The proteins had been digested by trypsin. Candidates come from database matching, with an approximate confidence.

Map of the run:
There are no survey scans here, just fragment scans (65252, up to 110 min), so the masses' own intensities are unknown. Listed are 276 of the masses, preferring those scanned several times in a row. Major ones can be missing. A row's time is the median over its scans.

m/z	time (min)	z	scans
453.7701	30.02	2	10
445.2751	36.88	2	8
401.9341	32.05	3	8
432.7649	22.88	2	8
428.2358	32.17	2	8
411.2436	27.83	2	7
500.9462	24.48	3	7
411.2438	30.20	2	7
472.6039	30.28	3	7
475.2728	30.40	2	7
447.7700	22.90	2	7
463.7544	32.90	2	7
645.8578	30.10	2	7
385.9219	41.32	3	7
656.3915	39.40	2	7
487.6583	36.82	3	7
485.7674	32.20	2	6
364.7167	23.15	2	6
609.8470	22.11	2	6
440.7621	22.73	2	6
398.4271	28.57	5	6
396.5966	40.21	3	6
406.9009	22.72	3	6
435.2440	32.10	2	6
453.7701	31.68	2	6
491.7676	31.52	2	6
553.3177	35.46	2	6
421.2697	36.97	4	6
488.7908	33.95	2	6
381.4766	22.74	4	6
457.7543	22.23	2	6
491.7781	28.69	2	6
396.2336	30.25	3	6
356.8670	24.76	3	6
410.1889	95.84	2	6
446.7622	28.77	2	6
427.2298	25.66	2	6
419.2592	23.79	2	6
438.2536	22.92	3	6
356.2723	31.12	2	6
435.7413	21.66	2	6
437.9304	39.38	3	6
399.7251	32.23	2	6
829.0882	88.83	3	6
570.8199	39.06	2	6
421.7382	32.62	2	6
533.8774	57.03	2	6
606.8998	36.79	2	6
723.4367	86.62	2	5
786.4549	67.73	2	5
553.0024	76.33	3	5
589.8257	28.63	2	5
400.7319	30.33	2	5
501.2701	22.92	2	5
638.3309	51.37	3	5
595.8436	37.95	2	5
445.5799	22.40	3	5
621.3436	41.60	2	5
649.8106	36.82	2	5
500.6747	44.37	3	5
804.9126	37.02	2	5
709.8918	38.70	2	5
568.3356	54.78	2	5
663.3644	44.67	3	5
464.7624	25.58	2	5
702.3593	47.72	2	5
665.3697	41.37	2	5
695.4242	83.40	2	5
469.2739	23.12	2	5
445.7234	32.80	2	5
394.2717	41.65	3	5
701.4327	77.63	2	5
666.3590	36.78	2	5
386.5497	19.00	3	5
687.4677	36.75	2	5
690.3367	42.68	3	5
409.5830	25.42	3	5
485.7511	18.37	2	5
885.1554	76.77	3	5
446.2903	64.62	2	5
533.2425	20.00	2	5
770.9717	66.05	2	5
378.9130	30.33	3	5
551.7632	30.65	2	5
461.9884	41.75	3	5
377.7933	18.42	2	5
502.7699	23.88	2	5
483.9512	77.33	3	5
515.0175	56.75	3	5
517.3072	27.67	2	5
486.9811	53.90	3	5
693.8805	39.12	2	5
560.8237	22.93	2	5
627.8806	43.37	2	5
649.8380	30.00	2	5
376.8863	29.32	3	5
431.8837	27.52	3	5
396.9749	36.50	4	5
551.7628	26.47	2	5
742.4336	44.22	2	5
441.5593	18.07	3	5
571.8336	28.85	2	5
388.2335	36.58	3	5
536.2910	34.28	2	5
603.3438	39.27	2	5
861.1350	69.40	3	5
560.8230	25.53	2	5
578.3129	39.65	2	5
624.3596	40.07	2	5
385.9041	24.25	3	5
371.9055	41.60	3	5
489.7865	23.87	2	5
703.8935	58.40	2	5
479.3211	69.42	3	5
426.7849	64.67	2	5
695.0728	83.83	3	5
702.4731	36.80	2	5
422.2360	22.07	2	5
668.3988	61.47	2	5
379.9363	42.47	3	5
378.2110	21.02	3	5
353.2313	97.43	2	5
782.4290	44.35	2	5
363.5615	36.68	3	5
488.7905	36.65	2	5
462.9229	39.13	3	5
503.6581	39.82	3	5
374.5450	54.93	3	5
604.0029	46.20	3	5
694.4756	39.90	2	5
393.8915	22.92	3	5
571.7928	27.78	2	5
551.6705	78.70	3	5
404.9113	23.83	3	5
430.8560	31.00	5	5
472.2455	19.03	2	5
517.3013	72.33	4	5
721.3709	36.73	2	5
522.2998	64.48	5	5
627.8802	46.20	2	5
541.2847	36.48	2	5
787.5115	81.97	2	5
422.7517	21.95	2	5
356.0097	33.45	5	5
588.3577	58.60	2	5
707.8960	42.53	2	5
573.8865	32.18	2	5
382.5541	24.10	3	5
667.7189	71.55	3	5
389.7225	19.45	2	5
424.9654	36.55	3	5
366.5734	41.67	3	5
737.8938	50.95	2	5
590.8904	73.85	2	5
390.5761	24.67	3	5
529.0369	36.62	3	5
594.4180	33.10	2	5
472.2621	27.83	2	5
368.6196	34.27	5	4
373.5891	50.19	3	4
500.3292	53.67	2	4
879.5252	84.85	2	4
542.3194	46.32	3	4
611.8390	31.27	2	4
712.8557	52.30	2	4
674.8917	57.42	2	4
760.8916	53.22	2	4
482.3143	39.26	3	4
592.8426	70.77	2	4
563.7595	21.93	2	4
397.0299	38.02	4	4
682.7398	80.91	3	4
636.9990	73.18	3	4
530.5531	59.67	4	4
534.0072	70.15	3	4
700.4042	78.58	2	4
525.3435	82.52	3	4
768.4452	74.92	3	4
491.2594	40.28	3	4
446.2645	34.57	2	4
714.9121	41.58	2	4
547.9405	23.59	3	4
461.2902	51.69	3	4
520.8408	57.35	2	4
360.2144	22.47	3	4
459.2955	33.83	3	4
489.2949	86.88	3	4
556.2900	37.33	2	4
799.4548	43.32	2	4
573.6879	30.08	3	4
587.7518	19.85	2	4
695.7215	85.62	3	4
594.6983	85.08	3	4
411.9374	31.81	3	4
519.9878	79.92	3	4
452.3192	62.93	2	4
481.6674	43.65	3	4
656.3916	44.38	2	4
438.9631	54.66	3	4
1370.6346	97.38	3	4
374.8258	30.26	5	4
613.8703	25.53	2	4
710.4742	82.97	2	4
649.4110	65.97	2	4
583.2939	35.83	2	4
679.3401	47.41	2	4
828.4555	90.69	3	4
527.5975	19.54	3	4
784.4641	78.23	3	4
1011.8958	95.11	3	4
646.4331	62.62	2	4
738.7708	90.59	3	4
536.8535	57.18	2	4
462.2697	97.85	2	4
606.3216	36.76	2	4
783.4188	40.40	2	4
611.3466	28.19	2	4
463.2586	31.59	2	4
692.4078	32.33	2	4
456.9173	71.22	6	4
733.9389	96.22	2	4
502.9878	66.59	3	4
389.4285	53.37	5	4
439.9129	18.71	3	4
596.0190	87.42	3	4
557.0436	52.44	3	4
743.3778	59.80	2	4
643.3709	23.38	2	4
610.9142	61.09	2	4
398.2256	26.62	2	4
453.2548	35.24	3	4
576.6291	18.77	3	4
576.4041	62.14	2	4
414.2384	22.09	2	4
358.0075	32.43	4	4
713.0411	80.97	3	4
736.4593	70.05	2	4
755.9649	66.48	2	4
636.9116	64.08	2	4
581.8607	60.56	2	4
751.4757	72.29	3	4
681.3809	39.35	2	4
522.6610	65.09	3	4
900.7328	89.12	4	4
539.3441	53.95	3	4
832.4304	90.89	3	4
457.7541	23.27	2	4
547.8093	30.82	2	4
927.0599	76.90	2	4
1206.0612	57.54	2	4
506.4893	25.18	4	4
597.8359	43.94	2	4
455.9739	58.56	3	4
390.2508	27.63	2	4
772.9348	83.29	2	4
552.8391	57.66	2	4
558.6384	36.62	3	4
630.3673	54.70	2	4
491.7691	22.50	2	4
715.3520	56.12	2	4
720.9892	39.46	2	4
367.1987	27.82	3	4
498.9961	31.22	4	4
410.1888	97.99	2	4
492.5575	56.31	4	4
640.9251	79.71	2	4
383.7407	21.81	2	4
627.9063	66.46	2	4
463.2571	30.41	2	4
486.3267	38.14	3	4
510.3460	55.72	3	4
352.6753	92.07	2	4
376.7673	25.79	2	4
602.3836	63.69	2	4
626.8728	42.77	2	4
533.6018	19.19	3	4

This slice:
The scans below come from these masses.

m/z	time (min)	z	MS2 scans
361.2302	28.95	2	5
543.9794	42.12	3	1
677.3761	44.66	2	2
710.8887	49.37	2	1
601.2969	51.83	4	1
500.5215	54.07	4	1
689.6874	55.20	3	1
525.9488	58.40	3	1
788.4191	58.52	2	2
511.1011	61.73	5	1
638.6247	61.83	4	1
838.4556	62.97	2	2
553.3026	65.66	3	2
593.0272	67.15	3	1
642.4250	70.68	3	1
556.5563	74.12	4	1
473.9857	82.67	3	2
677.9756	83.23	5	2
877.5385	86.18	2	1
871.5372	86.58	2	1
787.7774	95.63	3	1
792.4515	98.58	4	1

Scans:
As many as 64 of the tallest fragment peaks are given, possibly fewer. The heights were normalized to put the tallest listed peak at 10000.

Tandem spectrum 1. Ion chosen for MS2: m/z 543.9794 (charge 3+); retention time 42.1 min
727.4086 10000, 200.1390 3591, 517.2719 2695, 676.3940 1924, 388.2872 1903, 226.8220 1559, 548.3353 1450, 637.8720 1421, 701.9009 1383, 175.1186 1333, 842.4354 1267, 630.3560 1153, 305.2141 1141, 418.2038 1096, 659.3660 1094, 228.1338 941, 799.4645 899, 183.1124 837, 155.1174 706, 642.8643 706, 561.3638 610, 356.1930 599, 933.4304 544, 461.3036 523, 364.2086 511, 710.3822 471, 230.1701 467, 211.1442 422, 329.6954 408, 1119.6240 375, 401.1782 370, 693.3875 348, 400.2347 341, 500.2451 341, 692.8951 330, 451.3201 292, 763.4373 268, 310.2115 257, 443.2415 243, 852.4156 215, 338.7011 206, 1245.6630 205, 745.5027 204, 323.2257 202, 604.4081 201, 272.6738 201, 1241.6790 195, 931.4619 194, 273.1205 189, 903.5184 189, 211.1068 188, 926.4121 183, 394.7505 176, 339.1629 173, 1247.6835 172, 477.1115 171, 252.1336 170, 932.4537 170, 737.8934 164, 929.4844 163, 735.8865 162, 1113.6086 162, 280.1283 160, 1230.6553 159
Call: NLQK(tmtpro)DPIVQDR (very strong, 99%)
Annotated peaks:
175.12	y1
200.14	a2
211.11	b2-NH3
211.14	internal PI
228.13	b2
273.12	y2-NH3
305.21	whole tag
310.21	internal PIV
339.16	b3-NH3
356.19	b3
364.21	y6++
394.75	b4++
401.18	y3-NH3
418.20	y3
500.25	y4-NH3
517.27	y4
548.34	internal K(tmtpro)D
561.36	internal QK(tmtpro)
630.36	y5
637.87	y8++
676.39	internal QK(tmtpro)D
692.90	y9-H2O++
693.39	y9-NH3++
701.90	y9++
710.38	y6-NH3
727.41	y6
842.44	y7
903.52	b5

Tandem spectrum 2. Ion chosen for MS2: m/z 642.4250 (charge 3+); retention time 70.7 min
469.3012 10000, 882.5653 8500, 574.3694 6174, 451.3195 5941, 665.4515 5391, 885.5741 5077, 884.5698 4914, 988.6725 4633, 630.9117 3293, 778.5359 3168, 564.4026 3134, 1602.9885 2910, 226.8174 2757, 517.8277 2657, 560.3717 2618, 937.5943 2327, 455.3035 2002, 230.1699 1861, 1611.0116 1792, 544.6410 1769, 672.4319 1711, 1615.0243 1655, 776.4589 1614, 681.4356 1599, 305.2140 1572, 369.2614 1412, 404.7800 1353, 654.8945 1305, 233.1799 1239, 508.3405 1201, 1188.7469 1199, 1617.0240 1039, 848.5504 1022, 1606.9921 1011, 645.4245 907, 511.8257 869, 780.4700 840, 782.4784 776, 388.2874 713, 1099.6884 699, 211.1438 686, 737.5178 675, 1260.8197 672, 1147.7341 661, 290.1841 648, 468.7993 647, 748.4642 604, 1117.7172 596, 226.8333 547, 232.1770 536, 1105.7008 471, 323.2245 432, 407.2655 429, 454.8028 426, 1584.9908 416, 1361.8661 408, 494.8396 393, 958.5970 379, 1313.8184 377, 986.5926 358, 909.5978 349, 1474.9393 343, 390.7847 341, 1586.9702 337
Call: (tmtpro)-K(tmtpro)AEPLLTLK(tmtpro) (very strong, 99%)
Annotated peaks:
211.14	internal PL
305.21	whole tag
369.26	b1++
404.78	b2++
451.32	y1
469.30	b3++
494.84	y6++
517.83	b4++
564.40	y2
574.37	b5++
630.91	b6++
665.45	y3
672.43	b7-H2O++
681.44	b7++
737.52	b1
778.54	y4
909.60	a3
937.59	b3
988.67	y6
1117.72	y7
1147.73	b5
1188.75	y8
1260.82	b6
1361.87	b7
1474.94	b8

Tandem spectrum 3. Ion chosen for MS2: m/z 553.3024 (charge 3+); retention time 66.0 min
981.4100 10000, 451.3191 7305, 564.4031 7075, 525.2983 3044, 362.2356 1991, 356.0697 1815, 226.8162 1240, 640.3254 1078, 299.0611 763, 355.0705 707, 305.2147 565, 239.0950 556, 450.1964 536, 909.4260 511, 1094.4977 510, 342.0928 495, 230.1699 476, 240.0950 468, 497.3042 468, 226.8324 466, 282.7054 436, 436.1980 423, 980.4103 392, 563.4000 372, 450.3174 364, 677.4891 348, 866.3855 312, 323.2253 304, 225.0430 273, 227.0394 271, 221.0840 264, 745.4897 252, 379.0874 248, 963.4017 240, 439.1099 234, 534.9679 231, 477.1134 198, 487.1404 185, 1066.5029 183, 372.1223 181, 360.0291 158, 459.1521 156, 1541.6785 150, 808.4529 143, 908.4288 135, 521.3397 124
Call: (tmtpro)-GYDD(-h2o)EDILK(tmtpro) (weak, 55%); alternatively (tmtpro)-GYDDE(-h2o)DILK(tmtpro) (very weak, 20%); alternatively (tmtpro)-GYDDED(-h2o)ILK(tmtpro) (very weak, 15%)
The site of the modification is ambiguous.
Annotated peaks, taking the likeliest candidate:
282.71	y2++
305.21	whole tag
342.09	internal DD(-h2o)E
362.24	b1
451.32	y1
497.30	a2
525.30	b2
564.40	y2
640.33	b3
677.49	y3
866.39	b5
963.40	b6-H2O
981.41	b6
1066.50	a7
1094.50	b7

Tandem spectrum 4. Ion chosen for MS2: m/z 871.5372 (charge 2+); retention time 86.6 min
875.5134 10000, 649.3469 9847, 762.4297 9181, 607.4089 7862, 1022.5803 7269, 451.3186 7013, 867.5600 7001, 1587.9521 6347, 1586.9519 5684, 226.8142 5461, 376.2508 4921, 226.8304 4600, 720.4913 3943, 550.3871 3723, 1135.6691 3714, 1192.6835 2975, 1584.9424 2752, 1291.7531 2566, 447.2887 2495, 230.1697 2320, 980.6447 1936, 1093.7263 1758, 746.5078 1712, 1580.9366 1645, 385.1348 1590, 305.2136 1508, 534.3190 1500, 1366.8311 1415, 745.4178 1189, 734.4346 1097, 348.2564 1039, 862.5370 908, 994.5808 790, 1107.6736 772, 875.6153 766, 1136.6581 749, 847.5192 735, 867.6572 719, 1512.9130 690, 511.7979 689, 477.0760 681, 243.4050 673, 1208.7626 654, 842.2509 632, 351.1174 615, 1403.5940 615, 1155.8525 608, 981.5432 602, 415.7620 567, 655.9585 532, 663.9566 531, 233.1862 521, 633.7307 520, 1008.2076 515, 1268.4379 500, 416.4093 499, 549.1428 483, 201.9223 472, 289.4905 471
Call: (tmtpro)-AASDLIFLGVK(tmtpro) (very strong, 99%)
Annotated peaks:
305.21	whole tag
348.26	a1
376.25	b1
447.29	b2
451.32	y1
534.32	b3
550.39	y2
607.41	y3
649.35	b4
720.49	y4
734.43	a5
762.43	b5
847.52	a6
862.54	precursor-H2O++
867.56	y5
875.51	b6
980.64	y6
994.58	a7
1022.58	b7
1093.73	y7
1107.67	a8
1135.67	b8
1192.68	b9
1208.76	y8
1291.75	b10
1366.83	y10

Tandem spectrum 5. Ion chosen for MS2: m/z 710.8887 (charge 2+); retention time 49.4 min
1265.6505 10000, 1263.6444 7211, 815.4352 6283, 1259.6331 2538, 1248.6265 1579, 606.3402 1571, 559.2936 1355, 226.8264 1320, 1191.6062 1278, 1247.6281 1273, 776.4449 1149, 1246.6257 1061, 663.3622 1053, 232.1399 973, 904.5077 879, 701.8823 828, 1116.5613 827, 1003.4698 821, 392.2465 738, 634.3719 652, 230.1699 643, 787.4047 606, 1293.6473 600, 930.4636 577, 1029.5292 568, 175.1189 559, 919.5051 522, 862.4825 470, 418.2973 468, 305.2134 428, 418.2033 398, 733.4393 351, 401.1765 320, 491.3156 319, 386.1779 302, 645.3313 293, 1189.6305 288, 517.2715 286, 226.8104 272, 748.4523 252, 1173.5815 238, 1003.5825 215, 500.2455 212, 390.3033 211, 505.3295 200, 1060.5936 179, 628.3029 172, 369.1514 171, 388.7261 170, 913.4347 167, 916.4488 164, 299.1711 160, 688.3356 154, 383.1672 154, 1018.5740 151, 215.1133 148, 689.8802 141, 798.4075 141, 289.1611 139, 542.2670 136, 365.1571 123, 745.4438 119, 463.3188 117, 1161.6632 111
Call: (tmtpro)-SVDGIQVGEGR (very strong, 99%)
Annotated peaks:
175.12	y1
215.11	y2-NH3
232.14	y2
299.17	internal GIQ
305.21	whole tag
392.25	b1
401.18	y4-NH3
418.20	y4
463.32	a2
491.32	b2
500.25	y5-NH3
517.27	y5
606.34	b3
628.30	y6-NH3
645.33	y6
663.36	b4
701.88	precursor-H2O++
748.45	a5
776.44	b5
798.41	y8-NH3
815.44	y8
904.51	b6
913.43	y9-NH3
930.46	y9
1029.53	y10
1060.59	b8
1189.63	b9

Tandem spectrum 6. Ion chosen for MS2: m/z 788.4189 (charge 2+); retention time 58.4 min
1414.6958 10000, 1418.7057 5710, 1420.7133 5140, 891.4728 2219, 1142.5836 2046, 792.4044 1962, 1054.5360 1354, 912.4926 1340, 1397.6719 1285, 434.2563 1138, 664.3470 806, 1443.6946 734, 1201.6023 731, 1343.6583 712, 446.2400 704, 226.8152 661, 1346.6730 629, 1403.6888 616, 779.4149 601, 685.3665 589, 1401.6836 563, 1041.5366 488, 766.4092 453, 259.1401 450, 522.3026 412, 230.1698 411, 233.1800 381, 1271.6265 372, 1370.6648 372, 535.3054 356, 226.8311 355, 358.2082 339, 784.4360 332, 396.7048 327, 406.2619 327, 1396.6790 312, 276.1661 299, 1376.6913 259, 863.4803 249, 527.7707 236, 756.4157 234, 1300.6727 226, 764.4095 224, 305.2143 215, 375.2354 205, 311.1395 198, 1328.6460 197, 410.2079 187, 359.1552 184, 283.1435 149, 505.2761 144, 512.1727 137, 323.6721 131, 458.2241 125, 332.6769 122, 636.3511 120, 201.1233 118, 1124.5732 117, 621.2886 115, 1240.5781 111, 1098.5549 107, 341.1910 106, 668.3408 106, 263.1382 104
Call: (tmtpro)-ETEQVYFVTR (very strong, 99%)
Annotated peaks:
259.14	y2-NH3
276.17	y2
305.21	whole tag
358.21	y3-NH3
359.16	internal TEQ
375.24	y3
406.26	a1
410.21	internal VYF
434.26	b1
458.22	internal TEQV
505.28	y4-NH3
522.30	y4
535.31	b2
636.35	a3
664.35	b3
668.34	y5-NH3
685.37	y5
764.41	a4
779.41	precursor-H2O++
784.44	y6
792.40	b4
863.48	a5
891.47	b5
912.49	y7
1041.54	y8
1054.54	b6
1124.57	y9-H2O
1142.58	y9
1201.60	b7
1300.67	b8

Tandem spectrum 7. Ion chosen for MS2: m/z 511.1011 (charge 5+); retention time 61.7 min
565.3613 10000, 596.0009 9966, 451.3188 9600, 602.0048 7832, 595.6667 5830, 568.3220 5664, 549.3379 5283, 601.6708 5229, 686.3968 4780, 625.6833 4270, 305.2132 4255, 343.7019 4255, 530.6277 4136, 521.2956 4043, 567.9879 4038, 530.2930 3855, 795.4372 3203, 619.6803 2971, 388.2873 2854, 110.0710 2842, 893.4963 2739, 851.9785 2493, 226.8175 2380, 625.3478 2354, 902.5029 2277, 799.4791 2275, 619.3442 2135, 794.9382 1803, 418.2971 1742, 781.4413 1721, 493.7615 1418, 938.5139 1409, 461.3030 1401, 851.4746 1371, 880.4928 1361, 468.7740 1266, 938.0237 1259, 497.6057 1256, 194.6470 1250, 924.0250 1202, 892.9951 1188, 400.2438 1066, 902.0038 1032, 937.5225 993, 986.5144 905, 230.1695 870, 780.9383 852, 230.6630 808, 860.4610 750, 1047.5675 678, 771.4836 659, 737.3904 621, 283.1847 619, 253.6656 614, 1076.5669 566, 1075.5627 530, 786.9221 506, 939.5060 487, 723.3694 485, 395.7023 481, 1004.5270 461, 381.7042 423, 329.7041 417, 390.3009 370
Call: (tmtpro)-LMHIHENRPGVLTALNK(tmtpro) (very strong, 99%)
Annotated peaks:
110.07	imm. H
283.18	y2++
305.21	whole tag
343.70	b3++
390.30	a1
400.24	b4++
418.30	b1
451.32	y1
468.77	b5++
530.29	b11+++
530.63	b11+++ M+1
549.34	b2
565.36	y2
567.99	b12+++
568.32	b12+++ M+1
601.67	b13+++
602.00	b13+++ M+1
625.35	b14+++
625.68	b14+++ M+1
686.40	b3
771.48	a4
794.94	b11++
795.44	b11++ M+1
799.48	b4
851.47	b12++
851.98	b12++ M+1
893.00	b13-H2O++
893.50	b13-NH3++
902.00	b13++
937.52	b14++
938.02	b14++ M+1
1047.57	b6-H2O

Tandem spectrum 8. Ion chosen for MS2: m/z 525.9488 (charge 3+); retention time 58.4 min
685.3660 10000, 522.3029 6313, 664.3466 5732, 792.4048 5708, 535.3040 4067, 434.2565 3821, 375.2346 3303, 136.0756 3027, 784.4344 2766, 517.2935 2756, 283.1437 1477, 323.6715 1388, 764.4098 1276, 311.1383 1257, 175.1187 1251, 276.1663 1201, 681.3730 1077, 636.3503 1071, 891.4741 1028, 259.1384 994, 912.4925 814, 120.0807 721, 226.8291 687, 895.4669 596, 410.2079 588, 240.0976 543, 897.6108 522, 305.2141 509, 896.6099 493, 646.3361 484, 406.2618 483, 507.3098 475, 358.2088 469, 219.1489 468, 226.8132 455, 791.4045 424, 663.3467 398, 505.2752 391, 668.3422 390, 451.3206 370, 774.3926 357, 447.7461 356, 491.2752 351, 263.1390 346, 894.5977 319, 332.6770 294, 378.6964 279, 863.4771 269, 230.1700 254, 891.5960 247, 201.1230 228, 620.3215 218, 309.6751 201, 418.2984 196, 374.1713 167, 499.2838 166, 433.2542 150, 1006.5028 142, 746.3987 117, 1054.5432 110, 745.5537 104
The same neutral mass as scan 6, at another charge and at about the same time. Shared peaks include that scan's b5, b6, y2, y3, y4, y5, y6 and y7.
Call: (tmtpro)-ETEQVYFVTR (very strong, 99%)
Annotated peaks:
120.08	imm. F
136.08	imm. Y
175.12	y1
201.12	internal VT
259.14	y2-NH3
263.14	internal VY
276.17	y2
283.14	internal YF-CO
305.21	whole tag
311.14	internal YF
358.21	y3-NH3
375.23	y3
406.26	a1
410.21	internal VYF
434.26	b1
447.75	y7-H2O++
505.28	y4-NH3
507.31	a2
517.29	b2-H2O
522.30	y4
535.30	b2
636.35	a3
646.34	b3-H2O
664.35	b3
668.34	y5-NH3
685.37	y5
764.41	a4
774.39	b4-H2O
784.43	y6
792.40	b4
863.48	a5
891.47	b5
895.47	y7-NH3
912.49	y7
1054.54	b6

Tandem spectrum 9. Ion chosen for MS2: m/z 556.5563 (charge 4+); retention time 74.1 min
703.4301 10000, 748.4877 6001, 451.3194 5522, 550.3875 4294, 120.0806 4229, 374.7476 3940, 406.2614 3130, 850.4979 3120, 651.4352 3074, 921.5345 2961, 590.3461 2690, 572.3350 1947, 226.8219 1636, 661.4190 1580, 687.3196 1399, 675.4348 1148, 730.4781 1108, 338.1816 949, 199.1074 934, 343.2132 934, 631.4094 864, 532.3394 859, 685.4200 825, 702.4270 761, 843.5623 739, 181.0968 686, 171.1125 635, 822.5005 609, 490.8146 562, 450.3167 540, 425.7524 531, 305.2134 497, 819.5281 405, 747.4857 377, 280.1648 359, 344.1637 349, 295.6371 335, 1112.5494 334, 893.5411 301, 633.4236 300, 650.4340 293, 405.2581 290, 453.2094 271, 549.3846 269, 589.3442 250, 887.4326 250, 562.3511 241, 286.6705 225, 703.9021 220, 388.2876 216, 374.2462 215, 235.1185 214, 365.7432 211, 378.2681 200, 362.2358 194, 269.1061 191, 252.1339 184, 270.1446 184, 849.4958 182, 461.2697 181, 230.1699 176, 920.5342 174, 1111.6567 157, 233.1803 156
Call: (tmtpro)-LNVVLHMPQSIPHDYR (strong, 90%)
Annotated peaks:
295.64	y4++
305.21	whole tag
338.18	y2
344.16	y5++
453.21	y3
490.81	b6++
532.34	b2
631.41	b3
687.32	y5
730.48	b4
843.56	b5
887.43	y7
1111.66	b7
1112.55	y9
Probably mixed in: (tmtpro)-TPSLFAPTVK(tmtpro)/3 at m/z 557.01, with y1 451.32, y2 550.39, b3 590.35, y3 651.44, b4 703.43, y4 748.49, y5 819.53, b5 850.50, b6 921.53

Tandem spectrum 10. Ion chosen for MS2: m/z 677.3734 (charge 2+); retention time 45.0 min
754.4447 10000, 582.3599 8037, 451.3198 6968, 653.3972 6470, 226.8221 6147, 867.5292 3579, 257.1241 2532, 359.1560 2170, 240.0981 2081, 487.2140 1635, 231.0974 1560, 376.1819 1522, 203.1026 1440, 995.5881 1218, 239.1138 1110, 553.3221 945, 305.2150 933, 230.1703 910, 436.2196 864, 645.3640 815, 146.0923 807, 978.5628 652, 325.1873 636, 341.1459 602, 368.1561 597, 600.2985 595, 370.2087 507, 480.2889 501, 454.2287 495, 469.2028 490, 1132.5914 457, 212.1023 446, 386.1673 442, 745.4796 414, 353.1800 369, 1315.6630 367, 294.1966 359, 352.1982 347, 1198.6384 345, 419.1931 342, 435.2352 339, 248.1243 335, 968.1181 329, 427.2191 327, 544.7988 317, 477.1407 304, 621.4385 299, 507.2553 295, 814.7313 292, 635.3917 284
Call: TEQQLTAMK(tmtpro) (very strong, 99%)
Annotated peaks:
203.10	a2
231.10	b2
257.12	internal QQ
305.22	whole tag
341.15	b3-H2O
359.16	b3
368.16	internal EQQ-H2O
370.21	internal QQL
386.17	internal EQQ
451.32	y1
469.20	b4-H2O
487.21	b4
553.32	y7-H2O++
582.36	y2
600.30	b5
653.40	y3
754.44	y4
867.53	y5
978.56	y6-NH3
995.59	y6

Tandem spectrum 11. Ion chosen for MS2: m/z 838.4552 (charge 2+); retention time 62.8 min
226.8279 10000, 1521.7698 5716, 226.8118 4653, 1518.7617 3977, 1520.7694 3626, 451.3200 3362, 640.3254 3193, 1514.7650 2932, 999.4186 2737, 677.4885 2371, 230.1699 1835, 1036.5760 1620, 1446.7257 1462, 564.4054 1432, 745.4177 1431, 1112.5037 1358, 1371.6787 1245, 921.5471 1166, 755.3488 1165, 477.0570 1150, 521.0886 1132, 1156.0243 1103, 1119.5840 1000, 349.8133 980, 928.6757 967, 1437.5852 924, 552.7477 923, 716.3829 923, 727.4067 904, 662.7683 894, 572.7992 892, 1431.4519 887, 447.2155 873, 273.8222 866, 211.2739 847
Call: (tmtpro)-GYDDEDILK(tmtpro) (very strong, 99%)
Annotated peaks:
451.32	y1
564.41	y2
640.33	b3
677.49	y3
755.35	b4
921.55	y5
999.42	b6
1036.58	y6
1112.50	b7

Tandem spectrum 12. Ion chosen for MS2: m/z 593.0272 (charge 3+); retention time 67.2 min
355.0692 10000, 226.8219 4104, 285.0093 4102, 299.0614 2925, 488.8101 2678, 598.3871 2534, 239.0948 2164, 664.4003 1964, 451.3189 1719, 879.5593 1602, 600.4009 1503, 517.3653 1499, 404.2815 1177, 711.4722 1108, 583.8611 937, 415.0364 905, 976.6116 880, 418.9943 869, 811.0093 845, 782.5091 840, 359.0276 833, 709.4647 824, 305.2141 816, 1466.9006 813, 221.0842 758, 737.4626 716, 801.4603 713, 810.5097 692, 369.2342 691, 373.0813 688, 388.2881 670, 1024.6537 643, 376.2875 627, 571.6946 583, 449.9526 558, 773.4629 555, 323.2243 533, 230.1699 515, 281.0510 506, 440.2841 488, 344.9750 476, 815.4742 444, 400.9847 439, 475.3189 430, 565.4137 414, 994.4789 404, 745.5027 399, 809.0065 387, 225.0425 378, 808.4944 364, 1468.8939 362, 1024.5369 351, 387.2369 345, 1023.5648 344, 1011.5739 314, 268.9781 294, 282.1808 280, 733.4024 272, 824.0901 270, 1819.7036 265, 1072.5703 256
Call: (tmtpro)-VIM(ox)HPPAIFK(tmtpro) (very strong, 99%)
Annotated peaks:
282.18	internal PAI
305.21	whole tag
376.29	a1
404.28	b1
440.28	y5++
451.32	y1
488.81	y6++
517.37	b2
571.69	precursor-CH4SO+++
598.39	y2
600.40	b3-CH4SO
664.40	b3
711.47	y3
737.46	b4-CH4SO
773.46	a4
782.51	y4
801.46	b4
879.56	y5
976.61	y6

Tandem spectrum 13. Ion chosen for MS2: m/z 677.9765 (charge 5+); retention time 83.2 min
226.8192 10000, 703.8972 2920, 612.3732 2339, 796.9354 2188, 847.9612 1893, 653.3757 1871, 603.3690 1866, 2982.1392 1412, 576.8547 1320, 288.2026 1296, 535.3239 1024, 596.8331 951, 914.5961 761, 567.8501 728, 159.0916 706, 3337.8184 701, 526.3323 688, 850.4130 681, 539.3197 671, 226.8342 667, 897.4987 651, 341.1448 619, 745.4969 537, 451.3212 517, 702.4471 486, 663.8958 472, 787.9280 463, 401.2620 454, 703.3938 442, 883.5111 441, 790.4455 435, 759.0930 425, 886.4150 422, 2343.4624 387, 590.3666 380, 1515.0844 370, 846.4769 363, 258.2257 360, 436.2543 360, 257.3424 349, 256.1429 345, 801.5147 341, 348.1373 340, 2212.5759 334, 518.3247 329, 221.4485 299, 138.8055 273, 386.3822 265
Call: (tmtpro)-AAAIAVIHTAMPAGDVWTIDQNK(tmtpro)DLR (very strong, 99%)
Annotated peaks:
159.09	imm. W
288.20	y2
341.14	internal PAGD
518.32	b3
526.33	b8++
539.32	y6++
567.85	b9-H2O++
576.85	b9++
596.83	y7++
603.37	b10-H2O++
612.37	b10++
653.38	y8++
702.45	b5
703.90	y9++
787.93	y10-H2O++
790.45	b14++
796.94	y10++
801.51	b6
846.48	y11++
847.96	b15++
897.50	b16++
914.60	b7

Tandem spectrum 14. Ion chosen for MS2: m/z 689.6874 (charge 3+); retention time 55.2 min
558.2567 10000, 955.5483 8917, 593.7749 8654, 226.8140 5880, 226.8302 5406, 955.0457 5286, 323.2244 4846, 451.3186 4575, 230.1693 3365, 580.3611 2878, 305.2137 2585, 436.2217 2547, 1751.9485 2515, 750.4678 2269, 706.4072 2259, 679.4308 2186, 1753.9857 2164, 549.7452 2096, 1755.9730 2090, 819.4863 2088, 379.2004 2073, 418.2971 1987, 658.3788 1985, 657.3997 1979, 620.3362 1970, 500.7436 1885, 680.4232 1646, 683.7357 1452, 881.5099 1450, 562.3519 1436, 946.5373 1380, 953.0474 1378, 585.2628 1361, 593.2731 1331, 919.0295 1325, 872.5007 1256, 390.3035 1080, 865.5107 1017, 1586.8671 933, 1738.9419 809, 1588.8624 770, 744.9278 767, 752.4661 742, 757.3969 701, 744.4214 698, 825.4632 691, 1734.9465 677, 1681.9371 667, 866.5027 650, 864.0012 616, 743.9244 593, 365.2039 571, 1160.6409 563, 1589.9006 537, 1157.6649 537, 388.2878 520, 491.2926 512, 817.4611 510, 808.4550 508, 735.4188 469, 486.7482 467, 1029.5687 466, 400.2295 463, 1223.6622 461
Call: (tmtpro)-WEHNQ(deam)DAMAVEK(tmtpro) (strong, 90%); alternatively (tmtpro)-WEHN(deam)QDAMAVEK(tmtpro) (very weak, 10%)
The site of the modification is ambiguous.
Annotated peaks, taking the likeliest candidate:
305.21	whole tag
379.20	b3++
436.22	b4++
451.32	y1
491.29	b1
500.74	b5++
549.75	b6-NH3++
558.26	b6++
562.35	y2-H2O
580.36	y2
585.26	b7-NH3++
593.77	b7++
620.34	b2
679.43	y3
750.47	y4
757.40	b3
881.51	y5

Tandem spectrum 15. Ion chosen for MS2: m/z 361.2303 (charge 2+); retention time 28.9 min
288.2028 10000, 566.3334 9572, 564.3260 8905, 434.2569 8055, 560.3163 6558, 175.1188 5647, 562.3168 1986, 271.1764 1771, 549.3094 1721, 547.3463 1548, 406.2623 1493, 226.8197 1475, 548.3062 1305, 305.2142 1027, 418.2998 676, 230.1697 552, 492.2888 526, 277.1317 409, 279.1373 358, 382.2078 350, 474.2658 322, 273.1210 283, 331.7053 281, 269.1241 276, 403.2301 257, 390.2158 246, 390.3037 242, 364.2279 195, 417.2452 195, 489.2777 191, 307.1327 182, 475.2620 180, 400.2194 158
Call: none found

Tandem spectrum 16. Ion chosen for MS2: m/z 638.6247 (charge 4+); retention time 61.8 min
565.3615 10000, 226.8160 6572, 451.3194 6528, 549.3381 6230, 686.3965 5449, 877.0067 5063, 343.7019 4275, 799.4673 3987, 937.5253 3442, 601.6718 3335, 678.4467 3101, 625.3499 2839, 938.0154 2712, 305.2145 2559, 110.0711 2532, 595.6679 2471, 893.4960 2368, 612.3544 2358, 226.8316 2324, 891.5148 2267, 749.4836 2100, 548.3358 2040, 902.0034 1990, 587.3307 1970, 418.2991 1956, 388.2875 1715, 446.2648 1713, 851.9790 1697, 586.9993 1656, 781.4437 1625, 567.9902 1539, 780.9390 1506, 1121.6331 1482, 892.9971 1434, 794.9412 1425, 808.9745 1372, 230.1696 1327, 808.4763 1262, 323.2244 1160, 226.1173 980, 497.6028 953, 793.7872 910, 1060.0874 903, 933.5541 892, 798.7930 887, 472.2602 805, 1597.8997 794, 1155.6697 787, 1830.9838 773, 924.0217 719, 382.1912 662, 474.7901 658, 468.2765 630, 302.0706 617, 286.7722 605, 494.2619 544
Same neutral mass as scan 7, at another charge and at about the same time. Recurring here: scan 7's b11++, b12+++, b13++, b13+++, b14++, b14+++, y1 and y2.
Call: (tmtpro)-LMHIHENRPGVLTALNK(tmtpro) (very strong, 99%)
Annotated peaks:
110.07	imm. H
305.21	whole tag
343.70	b3++
382.19	internal MHI
418.30	b1
451.32	y1
548.34	y2-NH3
549.34	b2
565.36	y2
567.99	b12+++
601.67	b13+++
625.35	b14+++
678.45	y3
686.40	b3
749.48	y4
794.94	b11++
808.48	y12++
808.97	y12++ M+1
877.01	y13++
893.00	b13-H2O++
893.50	b13-NH3++
902.00	b13++
933.55	y14++
937.53	b14++

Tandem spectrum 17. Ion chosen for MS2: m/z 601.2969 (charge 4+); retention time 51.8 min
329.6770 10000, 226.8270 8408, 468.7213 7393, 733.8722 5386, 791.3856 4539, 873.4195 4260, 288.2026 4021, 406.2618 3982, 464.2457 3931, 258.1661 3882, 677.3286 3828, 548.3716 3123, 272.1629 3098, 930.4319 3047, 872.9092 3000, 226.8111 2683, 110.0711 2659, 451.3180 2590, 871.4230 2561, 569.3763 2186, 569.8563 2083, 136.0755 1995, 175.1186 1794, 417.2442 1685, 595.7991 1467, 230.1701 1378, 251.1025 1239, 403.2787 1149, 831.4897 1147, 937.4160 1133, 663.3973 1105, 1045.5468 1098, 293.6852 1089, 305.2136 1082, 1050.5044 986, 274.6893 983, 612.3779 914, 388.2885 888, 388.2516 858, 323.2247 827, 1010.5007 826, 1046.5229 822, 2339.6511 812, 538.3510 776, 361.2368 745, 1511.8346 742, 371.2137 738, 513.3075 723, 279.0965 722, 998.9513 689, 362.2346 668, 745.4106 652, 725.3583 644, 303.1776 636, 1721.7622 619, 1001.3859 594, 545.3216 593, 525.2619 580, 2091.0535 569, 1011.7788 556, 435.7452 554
Call: (tmtpro)-THDYDLYYRPNQDELR (very strong, 99%)
Annotated peaks:
110.07	imm. H
136.08	imm. Y
175.12	y1
251.10	internal DY-CO
272.16	b2++
279.10	internal DY
288.20	y2
305.21	whole tag
329.68	b3++
406.26	b1
417.24	y3
468.72	b5++
525.26	b6++
595.80	y9++
677.33	y10++
725.36	y11-NH3++
733.87	y11++
791.39	y12++
871.42	y7
872.91	y13++
930.43	y14++
998.95	y15++
1010.50	y8-NH3

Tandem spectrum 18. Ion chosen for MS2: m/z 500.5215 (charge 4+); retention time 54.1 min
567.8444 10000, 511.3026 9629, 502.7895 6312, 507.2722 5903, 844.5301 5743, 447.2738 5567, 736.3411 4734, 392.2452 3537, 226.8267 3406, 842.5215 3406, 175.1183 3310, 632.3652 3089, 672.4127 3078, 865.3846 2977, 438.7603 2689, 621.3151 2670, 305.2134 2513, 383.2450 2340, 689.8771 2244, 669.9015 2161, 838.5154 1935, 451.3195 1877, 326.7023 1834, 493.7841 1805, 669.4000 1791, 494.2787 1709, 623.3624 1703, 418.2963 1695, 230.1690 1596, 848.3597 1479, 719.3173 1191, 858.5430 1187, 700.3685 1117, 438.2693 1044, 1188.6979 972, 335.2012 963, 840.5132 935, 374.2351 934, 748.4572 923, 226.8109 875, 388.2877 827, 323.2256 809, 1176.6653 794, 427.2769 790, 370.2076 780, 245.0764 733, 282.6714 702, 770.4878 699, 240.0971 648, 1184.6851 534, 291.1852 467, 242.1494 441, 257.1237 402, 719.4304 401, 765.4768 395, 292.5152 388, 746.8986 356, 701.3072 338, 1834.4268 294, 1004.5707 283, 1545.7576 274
Call: (tmtpro)-SDNDELQQIAHLRR (very strong, 99%)
Annotated peaks:
175.12	y1
242.15	internal LQ
245.08	internal DE
257.12	internal QQ
282.67	y4-NH3++
291.19	y4++
305.21	whole tag
326.70	y5++
370.21	internal LQQ
383.25	y6++
392.25	b1
427.28	y3-NH3
438.76	y7-NH3++
447.27	y7++
502.79	y8-NH3++
507.27	b2
511.30	y8++
567.84	y9++
621.32	b3
623.36	y10-H2O++
632.37	y10++
689.88	y11++
719.32	b4-NH3
736.34	b4
746.90	y12++
748.46	y6-NH3
765.48	y6
848.36	b5-NH3
865.38	b5
1004.57	y8-NH3

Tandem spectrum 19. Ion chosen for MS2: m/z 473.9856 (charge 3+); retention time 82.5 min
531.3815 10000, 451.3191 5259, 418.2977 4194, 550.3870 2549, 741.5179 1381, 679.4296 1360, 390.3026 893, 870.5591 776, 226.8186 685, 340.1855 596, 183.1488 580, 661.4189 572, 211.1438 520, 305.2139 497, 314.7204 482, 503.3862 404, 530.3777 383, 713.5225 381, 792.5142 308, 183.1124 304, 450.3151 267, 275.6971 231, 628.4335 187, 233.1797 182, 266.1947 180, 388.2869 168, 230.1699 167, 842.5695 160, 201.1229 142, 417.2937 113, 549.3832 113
Call: (tmtpro)-ILPLEVK(tmtpro) (very strong, 99%)
Annotated peaks:
183.15	internal LP-CO
211.14	internal LP
275.70	y2++
305.21	whole tag
340.19	internal PLE
390.30	a1
418.30	b1
451.32	y1
503.39	a2
531.38	b2
550.39	y2
628.43	b3
661.42	y3-H2O
679.43	y3
713.52	a4
741.52	b4
792.51	y4
842.57	a5
870.56	b5

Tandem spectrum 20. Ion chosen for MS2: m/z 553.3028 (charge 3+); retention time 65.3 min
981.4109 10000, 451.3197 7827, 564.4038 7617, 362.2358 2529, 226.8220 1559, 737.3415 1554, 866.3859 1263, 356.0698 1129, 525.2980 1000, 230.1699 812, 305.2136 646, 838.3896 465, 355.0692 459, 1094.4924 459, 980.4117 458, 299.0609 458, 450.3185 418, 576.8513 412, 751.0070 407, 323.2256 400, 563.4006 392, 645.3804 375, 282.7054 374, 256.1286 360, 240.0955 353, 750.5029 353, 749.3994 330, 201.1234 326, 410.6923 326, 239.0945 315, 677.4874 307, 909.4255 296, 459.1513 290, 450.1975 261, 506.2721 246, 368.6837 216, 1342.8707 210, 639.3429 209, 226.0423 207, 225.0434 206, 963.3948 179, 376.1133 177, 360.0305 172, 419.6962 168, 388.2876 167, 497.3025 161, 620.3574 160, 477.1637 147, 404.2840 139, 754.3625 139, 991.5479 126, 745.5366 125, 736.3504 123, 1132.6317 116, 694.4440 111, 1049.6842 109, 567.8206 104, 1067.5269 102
Call: (tmtpro)-GYD(-h2o)DEDILK(tmtpro) (weak, 45%); alternatively (tmtpro)-GYDD(-h2o)EDILK(tmtpro) (weak, 45%)
The site of the modification is ambiguous.
Annotated peaks, taking the likeliest candidate:
282.71	y2++
305.21	whole tag
362.24	b1
376.11	internal YD(-h2o)D
451.32	y1
497.30	a2
525.30	b2
564.40	y2
677.49	y3
737.34	b4
838.39	a5
866.39	b5
963.39	b6-H2O
981.41	b6
1094.49	b7

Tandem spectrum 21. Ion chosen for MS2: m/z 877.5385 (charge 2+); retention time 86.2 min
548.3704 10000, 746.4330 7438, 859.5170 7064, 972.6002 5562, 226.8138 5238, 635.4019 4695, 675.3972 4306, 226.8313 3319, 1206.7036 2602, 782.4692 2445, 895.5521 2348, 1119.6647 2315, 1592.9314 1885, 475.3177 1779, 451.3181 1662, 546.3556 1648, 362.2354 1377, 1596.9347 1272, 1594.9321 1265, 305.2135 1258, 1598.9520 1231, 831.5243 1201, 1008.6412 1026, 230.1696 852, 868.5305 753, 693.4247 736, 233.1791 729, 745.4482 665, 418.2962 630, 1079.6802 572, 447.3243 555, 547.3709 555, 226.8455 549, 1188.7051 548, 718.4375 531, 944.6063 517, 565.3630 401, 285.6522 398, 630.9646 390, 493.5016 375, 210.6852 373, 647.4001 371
Call: (tmtpro)-GLAEAILFSPK(tmtpro) (very strong, 99%)
Annotated peaks:
305.21	whole tag
362.24	b1
447.32	a2
451.32	y1
475.32	b2
546.36	b3
548.37	y2
635.40	y3
647.40	a4
675.40	b4
718.44	a5
746.43	b5
782.47	y4
831.52	a6
859.52	b6
868.53	precursor-H2O++
895.55	y5
944.61	a7
972.60	b7
1008.64	y6
1079.68	y7
1119.66	b8
1206.70	b9

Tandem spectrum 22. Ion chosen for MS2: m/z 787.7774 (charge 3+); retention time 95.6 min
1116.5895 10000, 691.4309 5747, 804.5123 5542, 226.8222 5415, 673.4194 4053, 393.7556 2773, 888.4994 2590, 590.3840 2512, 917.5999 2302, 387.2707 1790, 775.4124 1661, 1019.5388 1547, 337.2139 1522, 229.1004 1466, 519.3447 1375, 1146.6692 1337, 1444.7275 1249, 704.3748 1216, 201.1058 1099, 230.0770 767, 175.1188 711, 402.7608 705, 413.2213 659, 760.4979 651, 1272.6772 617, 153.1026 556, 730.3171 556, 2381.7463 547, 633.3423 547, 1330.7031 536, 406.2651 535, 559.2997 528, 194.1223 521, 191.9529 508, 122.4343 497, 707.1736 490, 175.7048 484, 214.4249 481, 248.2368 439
Call: (tmtpro)-TLATLLN(deam)GGVPMLAAMDIVR (strong, 90%)
Annotated peaks:
175.12	y1
201.11	internal PM-CO
229.10	internal PM
230.08	internal N(deam)GG
387.27	y3
406.27	b1
413.22	internal PMLA
519.34	b2
590.38	b3
633.34	y5
673.42	b4-H2O
691.43	b4
704.37	y6
775.41	y7
804.51	b5
888.50	y8
917.60	b6
1019.54	y9
1116.59	y10
1146.67	b9
1272.68	y12
1444.73	y14

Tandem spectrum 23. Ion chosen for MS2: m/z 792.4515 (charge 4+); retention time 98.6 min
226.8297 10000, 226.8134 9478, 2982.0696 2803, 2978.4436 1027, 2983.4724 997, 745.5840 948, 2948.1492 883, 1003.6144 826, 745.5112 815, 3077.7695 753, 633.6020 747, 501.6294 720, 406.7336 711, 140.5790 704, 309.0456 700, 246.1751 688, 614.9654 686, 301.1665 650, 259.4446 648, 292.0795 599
Call: not identified

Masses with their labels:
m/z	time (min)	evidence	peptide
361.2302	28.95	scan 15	unknown
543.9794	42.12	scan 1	NLQK(tmtpro)DPIVQDR
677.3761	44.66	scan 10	TEQQLTAMK(tmtpro)
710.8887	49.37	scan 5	(tmtpro)-SVDGIQVGEGR
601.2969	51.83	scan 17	(tmtpro)-THDYDLYYRPNQDELR
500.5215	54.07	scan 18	(tmtpro)-SDNDELQQIAHLRR
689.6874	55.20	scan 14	(tmtpro)-WEHNQ(deam)DAMAVEK(tmtpro) (site uncertain)
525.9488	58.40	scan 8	(tmtpro)-ETEQVYFVTR
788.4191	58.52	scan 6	(tmtpro)-ETEQVYFVTR
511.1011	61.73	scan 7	(tmtpro)-LMHIHENRPGVLTALNK(tmtpro)
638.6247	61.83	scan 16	(tmtpro)-LMHIHENRPGVLTALNK(tmtpro)
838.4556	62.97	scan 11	(tmtpro)-GYDDEDILK(tmtpro)
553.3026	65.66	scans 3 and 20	(tmtpro)-GYDD(-h2o)EDILK(tmtpro) (site uncertain)
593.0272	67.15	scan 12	(tmtpro)-VIM(ox)HPPAIFK(tmtpro)
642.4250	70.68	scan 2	(tmtpro)-K(tmtpro)AEPLLTLK(tmtpro)
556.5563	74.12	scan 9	(tmtpro)-LNVVLHMPQSIPHDYR
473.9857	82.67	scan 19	(tmtpro)-ILPLEVK(tmtpro)
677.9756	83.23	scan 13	(tmtpro)-AAAIAVIHTAMPAGDVWTIDQNK(tmtpro)DLR
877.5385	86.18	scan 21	(tmtpro)-GLAEAILFSPK(tmtpro)
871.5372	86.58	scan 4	(tmtpro)-AASDLIFLGVK(tmtpro)
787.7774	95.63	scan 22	(tmtpro)-TLATLLN(deam)GGVPMLAAMDIVR
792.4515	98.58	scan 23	unknown